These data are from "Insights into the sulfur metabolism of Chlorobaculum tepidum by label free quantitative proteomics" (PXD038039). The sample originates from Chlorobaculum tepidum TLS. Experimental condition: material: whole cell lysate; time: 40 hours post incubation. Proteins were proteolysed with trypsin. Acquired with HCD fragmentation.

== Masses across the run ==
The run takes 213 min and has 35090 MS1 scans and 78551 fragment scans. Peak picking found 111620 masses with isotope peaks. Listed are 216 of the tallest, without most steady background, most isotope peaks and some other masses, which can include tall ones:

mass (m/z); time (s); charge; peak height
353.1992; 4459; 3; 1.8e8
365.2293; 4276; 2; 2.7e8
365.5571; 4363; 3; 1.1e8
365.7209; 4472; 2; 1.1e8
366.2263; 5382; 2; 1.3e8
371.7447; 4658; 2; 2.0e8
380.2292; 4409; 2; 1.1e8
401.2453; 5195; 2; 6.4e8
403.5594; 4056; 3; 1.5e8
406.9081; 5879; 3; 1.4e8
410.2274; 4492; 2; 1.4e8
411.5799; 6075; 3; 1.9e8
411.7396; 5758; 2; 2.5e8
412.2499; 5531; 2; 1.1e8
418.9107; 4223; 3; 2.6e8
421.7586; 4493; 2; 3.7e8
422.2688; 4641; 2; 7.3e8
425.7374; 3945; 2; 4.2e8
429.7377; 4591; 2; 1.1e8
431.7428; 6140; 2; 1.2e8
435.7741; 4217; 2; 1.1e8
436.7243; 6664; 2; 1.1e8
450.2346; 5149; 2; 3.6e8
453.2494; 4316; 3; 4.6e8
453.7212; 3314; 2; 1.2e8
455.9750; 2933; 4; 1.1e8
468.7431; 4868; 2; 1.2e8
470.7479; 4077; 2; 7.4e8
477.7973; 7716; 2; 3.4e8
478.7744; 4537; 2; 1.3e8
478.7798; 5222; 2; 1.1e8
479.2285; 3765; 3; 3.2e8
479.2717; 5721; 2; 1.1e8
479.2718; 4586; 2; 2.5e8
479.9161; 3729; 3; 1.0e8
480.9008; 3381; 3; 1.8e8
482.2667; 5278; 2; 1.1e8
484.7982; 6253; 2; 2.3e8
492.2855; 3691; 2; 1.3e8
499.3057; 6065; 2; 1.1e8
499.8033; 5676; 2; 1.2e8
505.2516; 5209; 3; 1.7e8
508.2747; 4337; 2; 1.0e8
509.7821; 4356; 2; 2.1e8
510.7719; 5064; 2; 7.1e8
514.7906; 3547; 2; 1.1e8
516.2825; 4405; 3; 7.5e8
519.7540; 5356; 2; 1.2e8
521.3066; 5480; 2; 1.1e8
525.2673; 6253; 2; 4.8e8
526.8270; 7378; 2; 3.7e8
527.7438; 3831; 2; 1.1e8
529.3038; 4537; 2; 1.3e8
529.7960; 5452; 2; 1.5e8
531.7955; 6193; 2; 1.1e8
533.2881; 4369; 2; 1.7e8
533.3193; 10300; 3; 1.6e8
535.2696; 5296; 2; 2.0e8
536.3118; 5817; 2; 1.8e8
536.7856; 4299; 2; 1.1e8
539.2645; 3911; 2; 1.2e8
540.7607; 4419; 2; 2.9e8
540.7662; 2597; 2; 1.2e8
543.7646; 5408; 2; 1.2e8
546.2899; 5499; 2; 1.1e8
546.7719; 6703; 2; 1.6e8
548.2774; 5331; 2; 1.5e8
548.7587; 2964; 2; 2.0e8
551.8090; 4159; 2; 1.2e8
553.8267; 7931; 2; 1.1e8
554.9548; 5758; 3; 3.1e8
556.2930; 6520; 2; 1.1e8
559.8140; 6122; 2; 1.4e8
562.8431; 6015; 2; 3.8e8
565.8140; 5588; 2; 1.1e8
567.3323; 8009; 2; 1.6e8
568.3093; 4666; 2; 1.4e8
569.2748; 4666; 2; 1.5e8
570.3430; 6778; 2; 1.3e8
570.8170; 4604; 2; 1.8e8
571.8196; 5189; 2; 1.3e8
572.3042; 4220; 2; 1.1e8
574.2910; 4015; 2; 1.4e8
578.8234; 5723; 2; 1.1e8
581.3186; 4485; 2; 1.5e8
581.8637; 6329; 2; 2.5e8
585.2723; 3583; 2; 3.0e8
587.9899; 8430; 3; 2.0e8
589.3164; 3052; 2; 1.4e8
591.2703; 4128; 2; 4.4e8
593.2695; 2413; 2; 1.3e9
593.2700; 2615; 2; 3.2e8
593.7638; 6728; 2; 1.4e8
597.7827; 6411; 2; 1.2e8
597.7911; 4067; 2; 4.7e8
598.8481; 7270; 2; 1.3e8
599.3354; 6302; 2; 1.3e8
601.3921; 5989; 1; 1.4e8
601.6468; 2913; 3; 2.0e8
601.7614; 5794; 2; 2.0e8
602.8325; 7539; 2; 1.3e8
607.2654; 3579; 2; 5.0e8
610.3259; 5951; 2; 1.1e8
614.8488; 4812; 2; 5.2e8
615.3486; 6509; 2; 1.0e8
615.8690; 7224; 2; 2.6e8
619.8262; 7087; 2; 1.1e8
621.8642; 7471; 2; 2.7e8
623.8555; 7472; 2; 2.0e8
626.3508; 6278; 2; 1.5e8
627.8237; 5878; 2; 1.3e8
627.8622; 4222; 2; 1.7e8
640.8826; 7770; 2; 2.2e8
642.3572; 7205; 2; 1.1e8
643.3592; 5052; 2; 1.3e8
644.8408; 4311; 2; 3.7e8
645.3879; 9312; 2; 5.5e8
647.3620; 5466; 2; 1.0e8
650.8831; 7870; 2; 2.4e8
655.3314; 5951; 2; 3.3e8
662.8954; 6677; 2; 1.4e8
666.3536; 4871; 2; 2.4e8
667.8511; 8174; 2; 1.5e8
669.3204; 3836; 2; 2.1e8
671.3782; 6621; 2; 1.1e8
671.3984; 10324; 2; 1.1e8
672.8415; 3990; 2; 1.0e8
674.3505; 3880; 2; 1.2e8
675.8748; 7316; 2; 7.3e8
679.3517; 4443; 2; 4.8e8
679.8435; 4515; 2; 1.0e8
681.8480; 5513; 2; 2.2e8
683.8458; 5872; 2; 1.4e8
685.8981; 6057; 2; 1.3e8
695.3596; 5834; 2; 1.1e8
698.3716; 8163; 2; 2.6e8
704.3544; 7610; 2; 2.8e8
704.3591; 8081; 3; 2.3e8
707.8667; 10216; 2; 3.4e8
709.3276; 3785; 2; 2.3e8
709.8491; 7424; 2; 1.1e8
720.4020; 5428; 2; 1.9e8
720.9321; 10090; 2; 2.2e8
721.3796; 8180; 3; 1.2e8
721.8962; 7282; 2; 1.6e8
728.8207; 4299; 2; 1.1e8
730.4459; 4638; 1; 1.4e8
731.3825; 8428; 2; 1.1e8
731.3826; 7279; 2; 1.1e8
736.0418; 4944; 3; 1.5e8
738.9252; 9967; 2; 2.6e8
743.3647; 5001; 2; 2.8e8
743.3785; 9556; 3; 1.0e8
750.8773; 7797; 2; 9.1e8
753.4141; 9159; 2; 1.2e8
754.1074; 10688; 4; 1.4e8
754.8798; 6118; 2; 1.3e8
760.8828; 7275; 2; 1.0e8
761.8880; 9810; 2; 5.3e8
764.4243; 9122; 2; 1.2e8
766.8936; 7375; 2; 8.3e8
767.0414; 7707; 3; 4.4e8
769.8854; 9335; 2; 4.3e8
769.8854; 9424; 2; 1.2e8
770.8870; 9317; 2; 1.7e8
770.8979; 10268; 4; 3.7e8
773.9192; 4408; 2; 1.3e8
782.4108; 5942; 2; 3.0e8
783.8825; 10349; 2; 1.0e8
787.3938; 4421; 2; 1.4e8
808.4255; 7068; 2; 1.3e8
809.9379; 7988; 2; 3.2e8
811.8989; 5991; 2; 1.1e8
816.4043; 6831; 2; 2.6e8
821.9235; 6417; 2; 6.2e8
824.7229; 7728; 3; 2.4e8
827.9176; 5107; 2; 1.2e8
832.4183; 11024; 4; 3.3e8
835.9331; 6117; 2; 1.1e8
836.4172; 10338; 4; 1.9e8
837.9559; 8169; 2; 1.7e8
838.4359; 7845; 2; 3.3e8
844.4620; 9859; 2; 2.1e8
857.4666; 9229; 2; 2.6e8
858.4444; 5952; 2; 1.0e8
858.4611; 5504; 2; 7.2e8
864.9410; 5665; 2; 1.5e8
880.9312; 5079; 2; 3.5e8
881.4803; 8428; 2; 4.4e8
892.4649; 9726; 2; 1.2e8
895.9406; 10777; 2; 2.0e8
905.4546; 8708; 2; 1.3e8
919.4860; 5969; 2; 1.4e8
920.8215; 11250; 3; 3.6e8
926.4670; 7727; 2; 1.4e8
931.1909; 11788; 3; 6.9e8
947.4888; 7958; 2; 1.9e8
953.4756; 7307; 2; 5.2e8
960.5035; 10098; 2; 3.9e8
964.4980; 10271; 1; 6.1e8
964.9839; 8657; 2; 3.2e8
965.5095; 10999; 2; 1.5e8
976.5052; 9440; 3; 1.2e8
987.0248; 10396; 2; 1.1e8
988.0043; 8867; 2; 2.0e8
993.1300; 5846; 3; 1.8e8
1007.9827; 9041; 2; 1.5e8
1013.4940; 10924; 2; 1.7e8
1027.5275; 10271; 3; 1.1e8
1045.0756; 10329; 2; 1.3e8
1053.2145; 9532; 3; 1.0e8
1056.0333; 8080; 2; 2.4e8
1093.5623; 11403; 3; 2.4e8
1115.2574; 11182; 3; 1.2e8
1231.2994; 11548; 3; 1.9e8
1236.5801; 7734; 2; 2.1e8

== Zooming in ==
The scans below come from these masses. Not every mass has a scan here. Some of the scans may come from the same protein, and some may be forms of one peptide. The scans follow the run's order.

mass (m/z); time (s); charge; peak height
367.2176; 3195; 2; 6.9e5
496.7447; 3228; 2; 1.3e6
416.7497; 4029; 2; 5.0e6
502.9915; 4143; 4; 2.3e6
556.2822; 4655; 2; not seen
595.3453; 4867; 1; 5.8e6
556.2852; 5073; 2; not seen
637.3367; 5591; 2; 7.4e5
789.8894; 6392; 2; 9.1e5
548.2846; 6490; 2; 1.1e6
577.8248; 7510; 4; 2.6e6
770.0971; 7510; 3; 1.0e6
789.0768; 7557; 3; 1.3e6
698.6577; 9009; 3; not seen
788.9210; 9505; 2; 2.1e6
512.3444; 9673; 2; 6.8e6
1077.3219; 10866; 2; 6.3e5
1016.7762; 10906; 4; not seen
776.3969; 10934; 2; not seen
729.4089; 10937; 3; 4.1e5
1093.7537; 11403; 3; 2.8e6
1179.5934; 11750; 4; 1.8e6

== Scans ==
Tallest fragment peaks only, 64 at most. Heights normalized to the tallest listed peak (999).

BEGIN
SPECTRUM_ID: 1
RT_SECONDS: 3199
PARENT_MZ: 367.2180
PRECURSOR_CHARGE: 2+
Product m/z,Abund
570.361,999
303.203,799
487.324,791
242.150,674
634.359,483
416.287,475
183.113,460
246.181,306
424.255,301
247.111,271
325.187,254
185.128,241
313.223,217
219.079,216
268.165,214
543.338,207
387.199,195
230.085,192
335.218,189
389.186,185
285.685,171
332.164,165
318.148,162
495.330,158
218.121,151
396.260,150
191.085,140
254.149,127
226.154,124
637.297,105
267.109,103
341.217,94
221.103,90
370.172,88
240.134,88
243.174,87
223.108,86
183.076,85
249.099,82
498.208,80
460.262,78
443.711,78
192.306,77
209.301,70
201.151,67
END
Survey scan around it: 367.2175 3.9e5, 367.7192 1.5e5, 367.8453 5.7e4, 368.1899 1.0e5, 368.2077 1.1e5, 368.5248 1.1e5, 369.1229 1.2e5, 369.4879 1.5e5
Labelled peaks:
- 246.181: y2
- 303.203: y3
- 416.287: y4
- 487.324: y5
- 634.359: y6
- 247.111: b2
- 318.148: b3
- 570.361: y6-64
- 183.113: b2-64
- 254.149: b3-64
- 424.255: b5-64
- 335.218: p-64^2
- 242.150: int(ALG)
- 332.164: int(M(ox)AL)
- 341.217: int(ALGV)
- 389.186: int(M(ox)ALG)
Assignment: VM(ox)ALGVK
Reliability: 99%
Source protein: Carotenoid isomerase, putative (CT0649, Q8KEN7)

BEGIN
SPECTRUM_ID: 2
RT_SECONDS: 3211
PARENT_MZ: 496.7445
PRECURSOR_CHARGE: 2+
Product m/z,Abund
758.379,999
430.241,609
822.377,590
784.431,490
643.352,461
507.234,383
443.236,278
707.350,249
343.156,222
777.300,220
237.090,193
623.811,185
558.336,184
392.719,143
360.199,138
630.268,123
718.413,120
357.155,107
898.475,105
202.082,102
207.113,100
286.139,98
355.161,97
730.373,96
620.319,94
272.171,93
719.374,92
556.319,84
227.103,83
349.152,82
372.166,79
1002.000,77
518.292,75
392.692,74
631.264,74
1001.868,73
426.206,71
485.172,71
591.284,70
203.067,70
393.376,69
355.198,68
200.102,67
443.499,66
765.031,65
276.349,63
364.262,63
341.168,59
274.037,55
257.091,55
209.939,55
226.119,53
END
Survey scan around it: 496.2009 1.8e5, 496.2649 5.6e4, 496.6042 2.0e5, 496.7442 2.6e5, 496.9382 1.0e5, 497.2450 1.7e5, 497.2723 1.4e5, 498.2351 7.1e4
Labelled peaks:
- 360.199: y3
- 507.234: y4
- 620.319: y5
- 707.350: y6
- 822.377: y7
- 286.139: b3
- 443.236: y4-64
- 556.319: y5-64
- 643.352: y6-64
- 758.379: y7-64
- 355.161: b4-18
Assignment: GIDSIM(ox)NAR
Reliability: 99%
Source protein: N-acetyltransferase domain-containing protein (CT0983, Q8KDR2)
Likely co-fragmented peptide: IKNSFNPEKPGTR [z=3] - y4 430.241, y5 558.336, y7 784.431, y8 898.475

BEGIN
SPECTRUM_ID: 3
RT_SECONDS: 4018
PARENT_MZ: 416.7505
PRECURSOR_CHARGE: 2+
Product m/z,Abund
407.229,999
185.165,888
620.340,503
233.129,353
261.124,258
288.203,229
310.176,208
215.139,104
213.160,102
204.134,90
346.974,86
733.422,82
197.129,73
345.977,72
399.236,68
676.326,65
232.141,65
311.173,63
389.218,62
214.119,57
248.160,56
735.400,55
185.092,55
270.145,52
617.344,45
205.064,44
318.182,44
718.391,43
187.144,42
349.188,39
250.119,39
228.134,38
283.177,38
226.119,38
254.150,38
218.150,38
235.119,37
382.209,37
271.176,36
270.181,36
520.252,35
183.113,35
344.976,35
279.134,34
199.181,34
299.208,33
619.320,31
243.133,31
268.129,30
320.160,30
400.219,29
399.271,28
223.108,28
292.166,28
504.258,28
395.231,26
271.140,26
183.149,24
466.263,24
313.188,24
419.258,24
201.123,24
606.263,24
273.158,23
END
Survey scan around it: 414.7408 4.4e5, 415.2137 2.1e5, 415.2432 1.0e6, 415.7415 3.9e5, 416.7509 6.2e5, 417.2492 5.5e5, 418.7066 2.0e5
Labelled peaks:
- 310.176: y2
- 407.229: y3
- 620.340: y6
- 733.422: y7
- 213.160: b2
- 270.181: b3
- 292.166: y2-18
- 389.218: y3-18
- 185.165: a2
- 197.129: int(VP)
- 214.119: int(GGV)
- 228.134: int(IGG)
- 233.129: int(PY-28)
- 254.150: int(GVP)
- 261.124: int(PY)
- 311.173: int(GGVP)
Assignment: VIGGVPYK
Reliability: 99%
Source protein: N-acetyltransferase domain-containing protein (CT0983, Q8KDR2)

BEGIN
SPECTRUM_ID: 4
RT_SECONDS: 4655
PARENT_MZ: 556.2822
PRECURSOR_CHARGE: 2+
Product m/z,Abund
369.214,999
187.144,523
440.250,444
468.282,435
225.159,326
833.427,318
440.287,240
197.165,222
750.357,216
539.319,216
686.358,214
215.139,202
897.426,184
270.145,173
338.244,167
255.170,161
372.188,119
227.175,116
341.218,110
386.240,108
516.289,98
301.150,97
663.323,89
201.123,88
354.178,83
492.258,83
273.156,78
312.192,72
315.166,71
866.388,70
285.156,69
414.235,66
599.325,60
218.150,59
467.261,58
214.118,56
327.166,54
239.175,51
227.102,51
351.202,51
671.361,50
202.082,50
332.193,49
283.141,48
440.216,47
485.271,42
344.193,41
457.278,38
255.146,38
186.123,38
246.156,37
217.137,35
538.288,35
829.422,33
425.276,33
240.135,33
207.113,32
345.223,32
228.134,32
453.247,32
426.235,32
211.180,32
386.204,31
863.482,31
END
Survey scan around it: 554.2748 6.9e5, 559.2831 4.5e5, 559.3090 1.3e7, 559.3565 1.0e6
Labelled peaks:
- 246.156: y2
- 345.223: y3
- 516.289: y5
- 663.323: y6
- 750.357: y7
- 897.426: y8
- 215.139: b2
- 599.325: y6-64
- 686.358: y7-64
- 833.427: y8-64
- 344.193: b3-18
- 187.144: a2
Assignment: TLFSM(ox)GNVAR
Reliability: 99%
Source protein: Carotenoid isomerase, putative (CT0649, Q8KEN7)

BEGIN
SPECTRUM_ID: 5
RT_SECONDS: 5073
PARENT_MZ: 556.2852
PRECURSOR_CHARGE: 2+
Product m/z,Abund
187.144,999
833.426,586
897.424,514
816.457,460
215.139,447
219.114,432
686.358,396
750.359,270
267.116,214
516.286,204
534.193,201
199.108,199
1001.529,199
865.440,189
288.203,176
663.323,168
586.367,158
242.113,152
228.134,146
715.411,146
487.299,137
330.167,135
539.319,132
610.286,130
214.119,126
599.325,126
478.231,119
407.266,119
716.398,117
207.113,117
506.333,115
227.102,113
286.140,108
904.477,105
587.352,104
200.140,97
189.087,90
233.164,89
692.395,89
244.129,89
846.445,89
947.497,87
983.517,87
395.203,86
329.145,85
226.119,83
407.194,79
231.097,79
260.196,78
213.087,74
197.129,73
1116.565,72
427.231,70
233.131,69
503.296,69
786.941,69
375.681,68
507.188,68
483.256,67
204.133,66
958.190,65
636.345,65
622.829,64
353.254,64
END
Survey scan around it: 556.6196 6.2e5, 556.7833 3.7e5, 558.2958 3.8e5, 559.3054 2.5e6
Same precursor as scan 4, but 7 min later. Recurring here: scan 4's b2, y5, y6, y7 and y8.
Labelled peaks:
- 516.286: y5
- 663.323: y6
- 750.359: y7
- 375.681: y7^2
- 897.424: y8
- 215.139: b2
- 599.325: y6-64
- 686.358: y7-64
- 833.426: y8-64
- 197.129: b2-18
- 187.144: a2
Assignment: TLFSM(ox)GNVAR
Reliability: 90%
Source protein: Carotenoid isomerase, putative (CT0649, Q8KEN7)
Likely co-fragmented peptide: YMTEVLQAR [z=2] - y4 487.299, y5 586.367, y6 715.411, y7 816.457, y8 947.497

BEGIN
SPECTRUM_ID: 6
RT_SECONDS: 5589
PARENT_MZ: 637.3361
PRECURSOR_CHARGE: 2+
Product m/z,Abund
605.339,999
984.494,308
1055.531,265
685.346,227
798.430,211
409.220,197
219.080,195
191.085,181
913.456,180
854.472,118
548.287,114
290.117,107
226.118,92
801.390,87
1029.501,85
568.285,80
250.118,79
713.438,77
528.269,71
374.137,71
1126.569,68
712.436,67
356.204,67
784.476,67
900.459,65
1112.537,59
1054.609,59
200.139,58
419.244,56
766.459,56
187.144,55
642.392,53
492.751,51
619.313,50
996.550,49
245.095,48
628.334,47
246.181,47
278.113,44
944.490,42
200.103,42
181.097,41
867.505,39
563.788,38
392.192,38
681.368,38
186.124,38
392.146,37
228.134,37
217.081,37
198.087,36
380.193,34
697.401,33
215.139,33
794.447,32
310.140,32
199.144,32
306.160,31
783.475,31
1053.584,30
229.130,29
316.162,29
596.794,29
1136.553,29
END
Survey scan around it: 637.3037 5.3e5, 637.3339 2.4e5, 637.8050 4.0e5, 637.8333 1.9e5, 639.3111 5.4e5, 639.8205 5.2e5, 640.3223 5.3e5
Labelled peaks: none made
Assignment: unidentified

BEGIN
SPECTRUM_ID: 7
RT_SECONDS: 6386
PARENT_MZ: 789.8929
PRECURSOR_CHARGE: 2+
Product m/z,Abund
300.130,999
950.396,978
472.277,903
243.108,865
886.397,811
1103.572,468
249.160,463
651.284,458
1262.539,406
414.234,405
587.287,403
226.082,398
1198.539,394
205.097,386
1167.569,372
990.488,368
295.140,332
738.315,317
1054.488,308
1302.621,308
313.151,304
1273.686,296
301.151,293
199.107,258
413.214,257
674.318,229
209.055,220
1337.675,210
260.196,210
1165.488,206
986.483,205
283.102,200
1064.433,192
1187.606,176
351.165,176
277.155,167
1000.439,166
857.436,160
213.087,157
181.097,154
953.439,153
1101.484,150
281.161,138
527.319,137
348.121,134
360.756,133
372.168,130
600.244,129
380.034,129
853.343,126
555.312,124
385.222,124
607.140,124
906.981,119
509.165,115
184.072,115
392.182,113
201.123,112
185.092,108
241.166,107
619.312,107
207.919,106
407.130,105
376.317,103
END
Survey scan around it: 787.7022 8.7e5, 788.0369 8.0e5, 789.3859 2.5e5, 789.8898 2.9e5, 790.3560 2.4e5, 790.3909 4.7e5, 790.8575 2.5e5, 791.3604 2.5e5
Labelled peaks: none made
Assignment: none found
Several fragments fit a peptide of similar m/z: NQGIITGNYM(ox)PDLK [z=2] - b2 243.108, y2 260.196, b3 300.130, b4 413.214, y4 472.277, y5 619.312, y8 953.439, y9 1054.488, y10 1167.569, y12 1337.675

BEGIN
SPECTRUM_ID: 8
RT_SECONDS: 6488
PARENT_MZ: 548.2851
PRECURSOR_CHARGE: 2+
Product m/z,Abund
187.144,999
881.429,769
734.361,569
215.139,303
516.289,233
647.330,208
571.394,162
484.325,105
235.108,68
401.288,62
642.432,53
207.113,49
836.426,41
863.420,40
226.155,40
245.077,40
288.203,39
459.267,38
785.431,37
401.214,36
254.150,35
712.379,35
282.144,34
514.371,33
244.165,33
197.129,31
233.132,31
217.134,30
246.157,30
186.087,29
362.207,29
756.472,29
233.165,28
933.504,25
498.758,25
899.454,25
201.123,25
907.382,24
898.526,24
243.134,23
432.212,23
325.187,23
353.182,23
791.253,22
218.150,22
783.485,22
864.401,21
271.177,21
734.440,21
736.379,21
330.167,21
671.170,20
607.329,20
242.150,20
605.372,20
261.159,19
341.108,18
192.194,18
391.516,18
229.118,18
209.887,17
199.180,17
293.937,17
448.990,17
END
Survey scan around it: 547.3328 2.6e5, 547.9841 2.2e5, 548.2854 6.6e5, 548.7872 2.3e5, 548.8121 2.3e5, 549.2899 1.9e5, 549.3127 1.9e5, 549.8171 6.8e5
Compared with scan 4, the neutral mass is about 15.99 Da lighter. Shared peaks include that scan's b2, y2 and y5. Moved by the same mass: scan 4's y6 to 647.330, y7 to 734.361, y8 to 881.429.
Labelled peaks:
- 246.157: y2
- 459.267: y4
- 516.289: y5
- 647.330: y6
- 734.361: y7
- 881.429: y8
- 215.139: b2
- 362.207: b3
- 863.420: y8-18
- 864.401: y8-17
- 432.212: y8-18^2
- 197.129: b2-18
- 187.144: a2
- 207.113: int(FS-28)
- 233.165: int(LF-28)
- 235.108: int(FS)
- 261.159: int(LF)
Assignment: TLFSMGNVAR
Reliability: 99%
Source protein: Carotenoid isomerase, putative (CT0649, Q8KEN7)

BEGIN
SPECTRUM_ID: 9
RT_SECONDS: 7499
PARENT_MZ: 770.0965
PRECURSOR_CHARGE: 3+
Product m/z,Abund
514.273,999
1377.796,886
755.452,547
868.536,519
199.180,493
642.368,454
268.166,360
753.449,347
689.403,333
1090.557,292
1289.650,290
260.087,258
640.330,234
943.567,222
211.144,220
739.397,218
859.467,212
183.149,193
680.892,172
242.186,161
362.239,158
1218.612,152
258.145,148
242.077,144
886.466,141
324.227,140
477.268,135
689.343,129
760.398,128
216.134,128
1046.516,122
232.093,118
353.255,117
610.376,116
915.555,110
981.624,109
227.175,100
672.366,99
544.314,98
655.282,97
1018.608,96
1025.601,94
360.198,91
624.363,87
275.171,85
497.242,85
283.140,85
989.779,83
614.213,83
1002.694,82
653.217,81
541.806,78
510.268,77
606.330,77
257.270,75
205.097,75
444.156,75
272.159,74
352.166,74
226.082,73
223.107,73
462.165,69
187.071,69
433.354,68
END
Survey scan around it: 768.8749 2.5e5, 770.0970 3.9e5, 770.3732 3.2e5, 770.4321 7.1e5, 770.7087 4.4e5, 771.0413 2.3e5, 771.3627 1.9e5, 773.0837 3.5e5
Labelled peaks:
- 514.273: y4
- 642.368: y5
- 755.452: y6
- 868.536: y7
- 981.624: y8
- 1377.796: y12
- 689.403: y12^2
- 753.449: y13^2
- 943.567: y17^2
- 260.087: b3
- 497.242: y4-17
- 680.892: y12-17^2
- 242.077: b3-18
- 462.165: b5-18
- 232.093: a3
- 183.149: int(PL-28)
- 199.180: int(LL-28)
- 211.144: int(PL)
- 227.175: int(LL)
- 242.186: int(LK)
- 268.166: int(GPL)
- 283.140: int(PGQ)
- 324.227: int(PLL)
- 510.268: int(PGQNI)
Assignment: DGSYGPLLKPGQNILLKPQNR
Reliability: 90%
Source protein: Carotenoid isomerase, putative (CT0649, Q8KEN7)

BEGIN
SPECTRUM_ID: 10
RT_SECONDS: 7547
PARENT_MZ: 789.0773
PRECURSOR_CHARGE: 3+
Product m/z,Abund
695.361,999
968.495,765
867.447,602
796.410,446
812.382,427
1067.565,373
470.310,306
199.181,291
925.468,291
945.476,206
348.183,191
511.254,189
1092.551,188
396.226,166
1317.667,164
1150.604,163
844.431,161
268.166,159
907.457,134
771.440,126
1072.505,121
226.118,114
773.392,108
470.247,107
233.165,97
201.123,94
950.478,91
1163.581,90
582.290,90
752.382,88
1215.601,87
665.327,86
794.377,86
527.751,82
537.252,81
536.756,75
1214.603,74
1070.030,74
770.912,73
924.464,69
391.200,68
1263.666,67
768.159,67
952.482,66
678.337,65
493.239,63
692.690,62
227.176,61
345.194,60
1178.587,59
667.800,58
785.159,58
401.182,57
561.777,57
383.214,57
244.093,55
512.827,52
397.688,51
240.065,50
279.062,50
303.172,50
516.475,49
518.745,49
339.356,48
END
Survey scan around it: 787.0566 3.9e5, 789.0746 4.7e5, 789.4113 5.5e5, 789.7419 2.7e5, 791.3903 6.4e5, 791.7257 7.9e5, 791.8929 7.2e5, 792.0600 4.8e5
Labelled peaks:
- 383.214: y3
- 470.247: y4
- 695.361: y6
- 348.183: y6^2
- 796.410: y7
- 867.447: y8
- 968.495: y9
- 1067.565: y10
- 1214.603: y11
- 1070.030: y20^2
- 227.176: b2
- 678.337: y6-17
- 950.478: y9-18
- 1150.604: y11-64
- 199.181: a2
- 201.123: int(VT)
- 226.118: int(PQ)
- 244.093: int(QD)
- 268.166: int(LPG)
- 396.226: int(PGIQ)
- 511.254: int(PGIQD)
- 582.290: int(PGIQDA)
- 1215.601: y11 isotope
Assignment: LLPGIQDATELM(ox)VTATPQSHAR
Reliability: 90%
Source protein: Carotenoid isomerase, putative (CT0649, Q8KEN7)

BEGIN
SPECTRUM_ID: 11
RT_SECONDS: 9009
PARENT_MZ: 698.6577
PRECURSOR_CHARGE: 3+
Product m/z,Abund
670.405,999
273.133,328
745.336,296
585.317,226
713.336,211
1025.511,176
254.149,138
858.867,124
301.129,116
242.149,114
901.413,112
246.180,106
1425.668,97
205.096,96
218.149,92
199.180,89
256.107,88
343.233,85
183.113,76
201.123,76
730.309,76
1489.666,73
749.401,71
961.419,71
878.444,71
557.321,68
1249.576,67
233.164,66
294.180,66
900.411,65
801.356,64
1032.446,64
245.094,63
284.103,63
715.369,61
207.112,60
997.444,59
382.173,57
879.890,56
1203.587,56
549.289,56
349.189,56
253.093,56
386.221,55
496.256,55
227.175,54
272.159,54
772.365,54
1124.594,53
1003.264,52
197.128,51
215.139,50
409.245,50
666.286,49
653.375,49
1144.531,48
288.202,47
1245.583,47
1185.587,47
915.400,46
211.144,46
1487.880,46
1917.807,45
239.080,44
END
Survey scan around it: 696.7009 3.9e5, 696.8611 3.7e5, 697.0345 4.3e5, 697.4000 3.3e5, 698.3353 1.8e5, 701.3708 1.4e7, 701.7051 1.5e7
Labelled peaks:
- 218.149: y2
- 349.189: y3
- 496.256: y4
- 772.365: y6
- 901.413: y7
- 1144.531: y9
- 1245.583: y10
- 1489.666: y12
- 745.336: y12^2
- 301.129: b2
- 201.123: y2-17
- 1425.668: y12-64
- 713.336: y12-64^2
- 284.103: b2-17
- 273.133: a2
Assignment: NWGFVPM(ox)TDKEFEFMAK via the M+1 peak
Reliability: 98%
Source protein: N-acetyltransferase domain-containing protein (CT0983, Q8KDR2)

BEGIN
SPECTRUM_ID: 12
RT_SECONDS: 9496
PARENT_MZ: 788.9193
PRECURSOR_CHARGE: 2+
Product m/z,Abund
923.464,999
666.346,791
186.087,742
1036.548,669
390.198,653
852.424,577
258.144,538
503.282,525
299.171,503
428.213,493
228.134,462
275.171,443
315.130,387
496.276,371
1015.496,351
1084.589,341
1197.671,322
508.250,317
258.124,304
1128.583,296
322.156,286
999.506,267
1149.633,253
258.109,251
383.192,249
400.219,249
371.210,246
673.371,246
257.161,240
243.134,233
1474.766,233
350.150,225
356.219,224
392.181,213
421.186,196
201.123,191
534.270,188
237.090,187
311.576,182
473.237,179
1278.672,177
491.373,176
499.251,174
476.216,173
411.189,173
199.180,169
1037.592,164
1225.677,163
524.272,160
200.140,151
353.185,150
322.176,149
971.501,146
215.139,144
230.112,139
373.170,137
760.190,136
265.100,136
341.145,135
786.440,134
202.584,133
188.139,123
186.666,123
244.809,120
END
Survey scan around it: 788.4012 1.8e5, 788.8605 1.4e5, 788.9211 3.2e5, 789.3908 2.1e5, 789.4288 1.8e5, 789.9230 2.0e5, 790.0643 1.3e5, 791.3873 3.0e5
Labelled peaks:
- 275.171: y2
- 390.198: y3
- 503.282: y4
- 666.346: y5
- 852.424: y6
- 923.464: y7
- 1036.548: y8
- 1149.633: y9
- 1278.672: y10
- 299.171: b3
- 428.213: b4
- 257.161: y2-18
- 258.144: y2-17
- 373.170: y3-17
- 411.189: b4-17
- 524.272: b5-17
- 400.219: a4
- 315.130: int(GQE)
- 356.219: int(ELL)
- 371.210: int(LAW)
- 392.181: int(YID)
- 421.186: int(AWY)
- 534.270: int(LAWY)
Assignment: IGQELLAWYIDQK
Reliability: 99%
Source protein: N-acetyltransferase domain-containing protein (CT0983, Q8KDR2)

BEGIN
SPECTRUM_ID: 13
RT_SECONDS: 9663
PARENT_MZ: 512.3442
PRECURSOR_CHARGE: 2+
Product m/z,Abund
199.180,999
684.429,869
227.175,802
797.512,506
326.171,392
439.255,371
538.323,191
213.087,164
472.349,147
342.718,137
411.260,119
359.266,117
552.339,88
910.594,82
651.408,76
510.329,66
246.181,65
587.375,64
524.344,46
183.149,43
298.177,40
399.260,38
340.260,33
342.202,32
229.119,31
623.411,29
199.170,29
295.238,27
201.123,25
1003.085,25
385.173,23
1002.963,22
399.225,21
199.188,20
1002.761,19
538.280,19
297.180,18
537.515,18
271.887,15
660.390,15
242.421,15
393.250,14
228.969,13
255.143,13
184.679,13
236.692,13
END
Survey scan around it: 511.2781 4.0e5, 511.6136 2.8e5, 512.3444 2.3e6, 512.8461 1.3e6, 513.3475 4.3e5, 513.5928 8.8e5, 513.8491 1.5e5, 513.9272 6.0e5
Labelled peaks:
- 246.181: y2
- 359.266: y3
- 472.349: y4
- 587.375: y5
- 684.429: y6
- 342.718: y6^2
- 797.512: y7
- 399.260: y7^2
- 910.594: y8
- 227.175: b2
- 340.260: b3
- 552.339: b5
- 199.180: a2
- 524.344: a5
- 201.123: int(DI-28)
- 213.087: int(PD)
- 229.119: int(DI)
- 326.171: int(LPD)
- 342.202: int(DIL)
- 439.255: int(LLPD)
- 538.323: int(PDILV)
Assignment: LLLPDILVK
Reliability: 99%
Source protein: D-glycero-beta-D-manno-heptose 1-phosphate adenylyltransferase (CT0209, Q8KFW1)

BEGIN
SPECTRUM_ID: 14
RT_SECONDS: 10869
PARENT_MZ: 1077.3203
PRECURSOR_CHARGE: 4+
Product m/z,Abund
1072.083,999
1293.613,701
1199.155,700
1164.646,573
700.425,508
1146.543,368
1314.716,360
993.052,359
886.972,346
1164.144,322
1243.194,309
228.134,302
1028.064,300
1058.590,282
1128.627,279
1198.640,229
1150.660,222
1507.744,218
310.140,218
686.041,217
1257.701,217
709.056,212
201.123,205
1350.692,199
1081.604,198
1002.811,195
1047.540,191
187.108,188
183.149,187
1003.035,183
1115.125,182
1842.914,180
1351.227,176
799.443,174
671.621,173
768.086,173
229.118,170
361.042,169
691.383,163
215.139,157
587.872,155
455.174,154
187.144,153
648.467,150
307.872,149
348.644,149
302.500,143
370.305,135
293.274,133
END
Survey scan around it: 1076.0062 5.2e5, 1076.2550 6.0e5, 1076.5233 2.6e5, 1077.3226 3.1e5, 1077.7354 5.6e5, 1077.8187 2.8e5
Labelled peaks:
- 187.144: y3^2
- 700.425: y6
- 1146.543: y10
- 1293.613: y11
- 1507.744: y13
- 886.972: b16^2
- 993.052: b18^2
- 691.383: b19^3
- 1072.083: b20^2
- 1128.627: b21^2
- 1164.144: b22^2
- 1314.716: b25^2
- 1028.064: b19-17^2
- 1198.640: b23-18^2
- 1199.155: b23-17^2
- 1842.914: b35-18^2
- 187.108: int(SV)
- 201.123: int(LS)
- 215.139: int(TL)
- 1164.646: b22^2 isotope
Assignment: LKGPNRPVVPEQDRADVLSALASVDAVTLFDDDTPETLIK via the M+1 peak
Reliability: 90%
Source protein: D-glycero-beta-D-manno-heptose 1-phosphate adenylyltransferase (CT0209, Q8KFW1)

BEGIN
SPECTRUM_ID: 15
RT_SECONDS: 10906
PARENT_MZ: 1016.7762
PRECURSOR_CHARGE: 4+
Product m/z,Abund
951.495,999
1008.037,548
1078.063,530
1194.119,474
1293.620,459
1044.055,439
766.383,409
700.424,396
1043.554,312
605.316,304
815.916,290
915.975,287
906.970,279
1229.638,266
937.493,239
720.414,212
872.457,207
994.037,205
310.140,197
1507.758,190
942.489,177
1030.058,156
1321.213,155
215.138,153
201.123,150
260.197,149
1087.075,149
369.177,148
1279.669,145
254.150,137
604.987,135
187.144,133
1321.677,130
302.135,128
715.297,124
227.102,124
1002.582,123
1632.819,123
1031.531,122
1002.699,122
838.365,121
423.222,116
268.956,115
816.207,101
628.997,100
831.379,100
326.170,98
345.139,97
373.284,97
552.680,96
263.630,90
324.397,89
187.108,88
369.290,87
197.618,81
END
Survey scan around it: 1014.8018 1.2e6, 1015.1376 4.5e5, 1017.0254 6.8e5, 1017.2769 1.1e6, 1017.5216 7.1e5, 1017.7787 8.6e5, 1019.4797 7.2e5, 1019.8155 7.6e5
Labelled peaks:
- 260.197: y2
- 373.284: y3
- 187.144: y3^2
- 700.424: y6
- 1031.531: y9
- 1293.620: y11
- 1507.758: y13
- 720.414: b7
- 766.383: b14^2
- 815.916: b15^2
- 872.457: b16^2
- 915.975: b17^2
- 951.495: b18^2
- 1008.037: b19^2
- 1043.554: b20^2
- 1087.075: b21^2
- 1194.119: b23^2
- 1229.638: b24^2
- 906.970: b17-18^2
- 942.489: b18-18^2
- 1078.063: b21-18^2
- 187.108: int(SV)
- 201.123: int(LS)
- 215.138: int(TL)
- 227.102: int(PE)
- 302.135: int(SVD)
- 326.170: int(VPE)
- 1044.055: b20^2 isotope
Assignment: GPNRPVVPEQDRADVLSALASVDAVTLFDDDTPETLIK
Reliability: 90%
Source protein: D-glycero-beta-D-manno-heptose 1-phosphate adenylyltransferase (CT0209, Q8KFW1)

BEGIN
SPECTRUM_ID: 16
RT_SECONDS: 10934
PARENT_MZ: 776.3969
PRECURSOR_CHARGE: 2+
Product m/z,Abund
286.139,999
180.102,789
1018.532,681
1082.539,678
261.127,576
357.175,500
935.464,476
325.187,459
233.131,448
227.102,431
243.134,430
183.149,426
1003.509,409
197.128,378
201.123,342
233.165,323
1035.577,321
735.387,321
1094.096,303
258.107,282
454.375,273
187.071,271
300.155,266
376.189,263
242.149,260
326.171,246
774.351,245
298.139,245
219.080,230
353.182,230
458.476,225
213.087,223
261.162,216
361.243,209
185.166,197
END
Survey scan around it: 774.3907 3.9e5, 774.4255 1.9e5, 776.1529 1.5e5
Labelled peaks:
- 735.387: y6
- 935.464: y8
- 1082.539: y9
- 286.139: b3
- 357.175: b4
- 1018.532: y9-64
- 258.107: int(ADA)
- 300.155: int(DAL)
Assignment: VADALFEAAAM(ox)WLK
Reliability: 90%
Source protein: N-acetyltransferase domain-containing protein (CT0983, Q8KDR2)

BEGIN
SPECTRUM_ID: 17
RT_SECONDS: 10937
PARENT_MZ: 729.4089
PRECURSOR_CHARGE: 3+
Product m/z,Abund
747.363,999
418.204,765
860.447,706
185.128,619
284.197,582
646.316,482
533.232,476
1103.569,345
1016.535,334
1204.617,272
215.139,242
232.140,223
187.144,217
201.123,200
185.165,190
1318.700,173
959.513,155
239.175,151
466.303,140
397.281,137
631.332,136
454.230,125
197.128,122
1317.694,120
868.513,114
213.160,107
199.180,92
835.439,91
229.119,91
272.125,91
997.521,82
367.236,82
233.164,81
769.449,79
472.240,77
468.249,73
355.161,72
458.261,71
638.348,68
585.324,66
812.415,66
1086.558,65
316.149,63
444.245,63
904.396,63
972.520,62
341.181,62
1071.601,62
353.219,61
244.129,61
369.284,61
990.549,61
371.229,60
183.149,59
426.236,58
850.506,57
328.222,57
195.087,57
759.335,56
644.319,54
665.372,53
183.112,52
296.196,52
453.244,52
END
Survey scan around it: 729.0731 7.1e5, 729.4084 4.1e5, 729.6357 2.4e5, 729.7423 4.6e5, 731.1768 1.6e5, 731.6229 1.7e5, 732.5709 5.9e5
Labelled peaks:
- 232.140: y2
- 418.204: y4
- 533.232: y5
- 646.316: y6
- 747.363: y7
- 860.447: y8
- 959.513: y9
- 1016.535: y10
- 1103.569: y11
- 1204.617: y12
- 1317.694: y13
- 185.128: b2
- 284.197: b3
- 397.281: b4
- 769.449: b8
- 868.513: b9
- 466.303: b5-18
- 850.506: b9-18
- 369.284: a4
- 183.112: int(IS-18)
- 185.165: int(LV-28)
- 187.144: int(LT-28)
- 197.128: int(LT-18)
- 201.123: int(IS)
- 213.160: int(LV)
- 215.139: int(LT)
- 229.119: int(LD)
- 244.129: int(SGV)
- 272.125: int(DGV)
- 316.149: int(SLD)
- 328.222: int(ITL)
- 371.229: int(GVLT)
- 1318.700: y13 isotope
Assignment: ALVISLDGVLTSGVITLDGEGR via the M+1 peak
Reliability: 90%
Source protein: 3-deoxy-D-manno-octulosonate 8-phosphate phosphatase (CT0087, Q8KG81)

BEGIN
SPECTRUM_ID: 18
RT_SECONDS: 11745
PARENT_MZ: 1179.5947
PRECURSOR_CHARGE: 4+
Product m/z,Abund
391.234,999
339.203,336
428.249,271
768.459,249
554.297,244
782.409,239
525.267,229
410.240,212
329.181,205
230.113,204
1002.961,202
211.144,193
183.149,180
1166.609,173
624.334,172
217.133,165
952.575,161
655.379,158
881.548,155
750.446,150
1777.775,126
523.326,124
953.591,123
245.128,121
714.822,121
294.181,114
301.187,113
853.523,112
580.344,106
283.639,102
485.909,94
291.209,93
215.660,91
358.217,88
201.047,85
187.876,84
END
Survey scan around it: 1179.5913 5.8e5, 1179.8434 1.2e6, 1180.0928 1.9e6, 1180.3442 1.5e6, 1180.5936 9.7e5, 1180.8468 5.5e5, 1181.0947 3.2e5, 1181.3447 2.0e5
Labelled peaks: none made
Assignment: unidentified

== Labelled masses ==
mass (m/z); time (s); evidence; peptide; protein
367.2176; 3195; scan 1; VM(ox)ALGVK; Carotenoid isomerase, putative (Q8KEN7)
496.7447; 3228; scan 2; GIDSIM(ox)NAR; N-acetyltransferase domain-containing protein (Q8KDR2)
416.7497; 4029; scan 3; VIGGVPYK; N-acetyltransferase domain-containing protein (Q8KDR2)
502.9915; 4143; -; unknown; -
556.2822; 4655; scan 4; TLFSM(ox)GNVAR; Carotenoid isomerase, putative (Q8KEN7)
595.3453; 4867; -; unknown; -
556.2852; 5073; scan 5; TLFSM(ox)GNVAR; Carotenoid isomerase, putative (Q8KEN7)
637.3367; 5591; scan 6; unknown; -
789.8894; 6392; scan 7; unknown; -
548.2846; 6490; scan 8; TLFSMGNVAR; Carotenoid isomerase, putative (Q8KEN7)
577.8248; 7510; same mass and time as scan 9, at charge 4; DGSYGPLLKPGQNILLKPQNR; Carotenoid isomerase, putative (Q8KEN7)
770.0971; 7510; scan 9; DGSYGPLLKPGQNILLKPQNR; Carotenoid isomerase, putative (Q8KEN7)
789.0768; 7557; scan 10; LLPGIQDATELM(ox)VTATPQSHAR; Carotenoid isomerase, putative (Q8KEN7)
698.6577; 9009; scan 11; NWGFVPM(ox)TDKEFEFMAK via the M+1 peak; N-acetyltransferase domain-containing protein (Q8KDR2)
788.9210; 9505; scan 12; IGQELLAWYIDQK; N-acetyltransferase domain-containing protein (Q8KDR2)
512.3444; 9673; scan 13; LLLPDILVK; D-glycero-beta-D-manno-heptose 1-phosphate adenylyltransferase (Q8KFW1)
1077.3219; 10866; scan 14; LKGPNRPVVPEQDRADVLSALASVDAVTLFDDDTPETLIK via the M+1 peak; D-glycero-beta-D-manno-heptose 1-phosphate adenylyltransferase (Q8KFW1)
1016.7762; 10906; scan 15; GPNRPVVPEQDRADVLSALASVDAVTLFDDDTPETLIK; D-glycero-beta-D-manno-heptose 1-phosphate adenylyltransferase (Q8KFW1)
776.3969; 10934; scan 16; VADALFEAAAM(ox)WLK; N-acetyltransferase domain-containing protein (Q8KDR2)
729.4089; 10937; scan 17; ALVISLDGVLTSGVITLDGEGR via the M+1 peak; 3-deoxy-D-manno-octulosonate 8-phosphate phosphatase (Q8KG81)
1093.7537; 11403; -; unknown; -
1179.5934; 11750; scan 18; unknown; -

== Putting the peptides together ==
- Scans 1, 4, 5, 8, 9 and 10: 4 peptides of Carotenoid isomerase, putative (CT0649, Q8KEN7). These scans cover residues 165-181, 409-430 and 436-456 of its 500 residues.
- Scans 2, 3, 11, 12 and 16: 5 peptides of N-acetyltransferase domain-containing protein (CT0983, Q8KDR2). These scans cover residues 133-146, 198-210, 258-274, 350-358 and 389-396 of its 405 residues.
- Scans 13, 14 and 15: 3 peptides of D-glycero-beta-D-manno-heptose 1-phosphate adenylyltransferase (CT0209, Q8KFW1). These scans cover residues 66-114 of its 165 residues.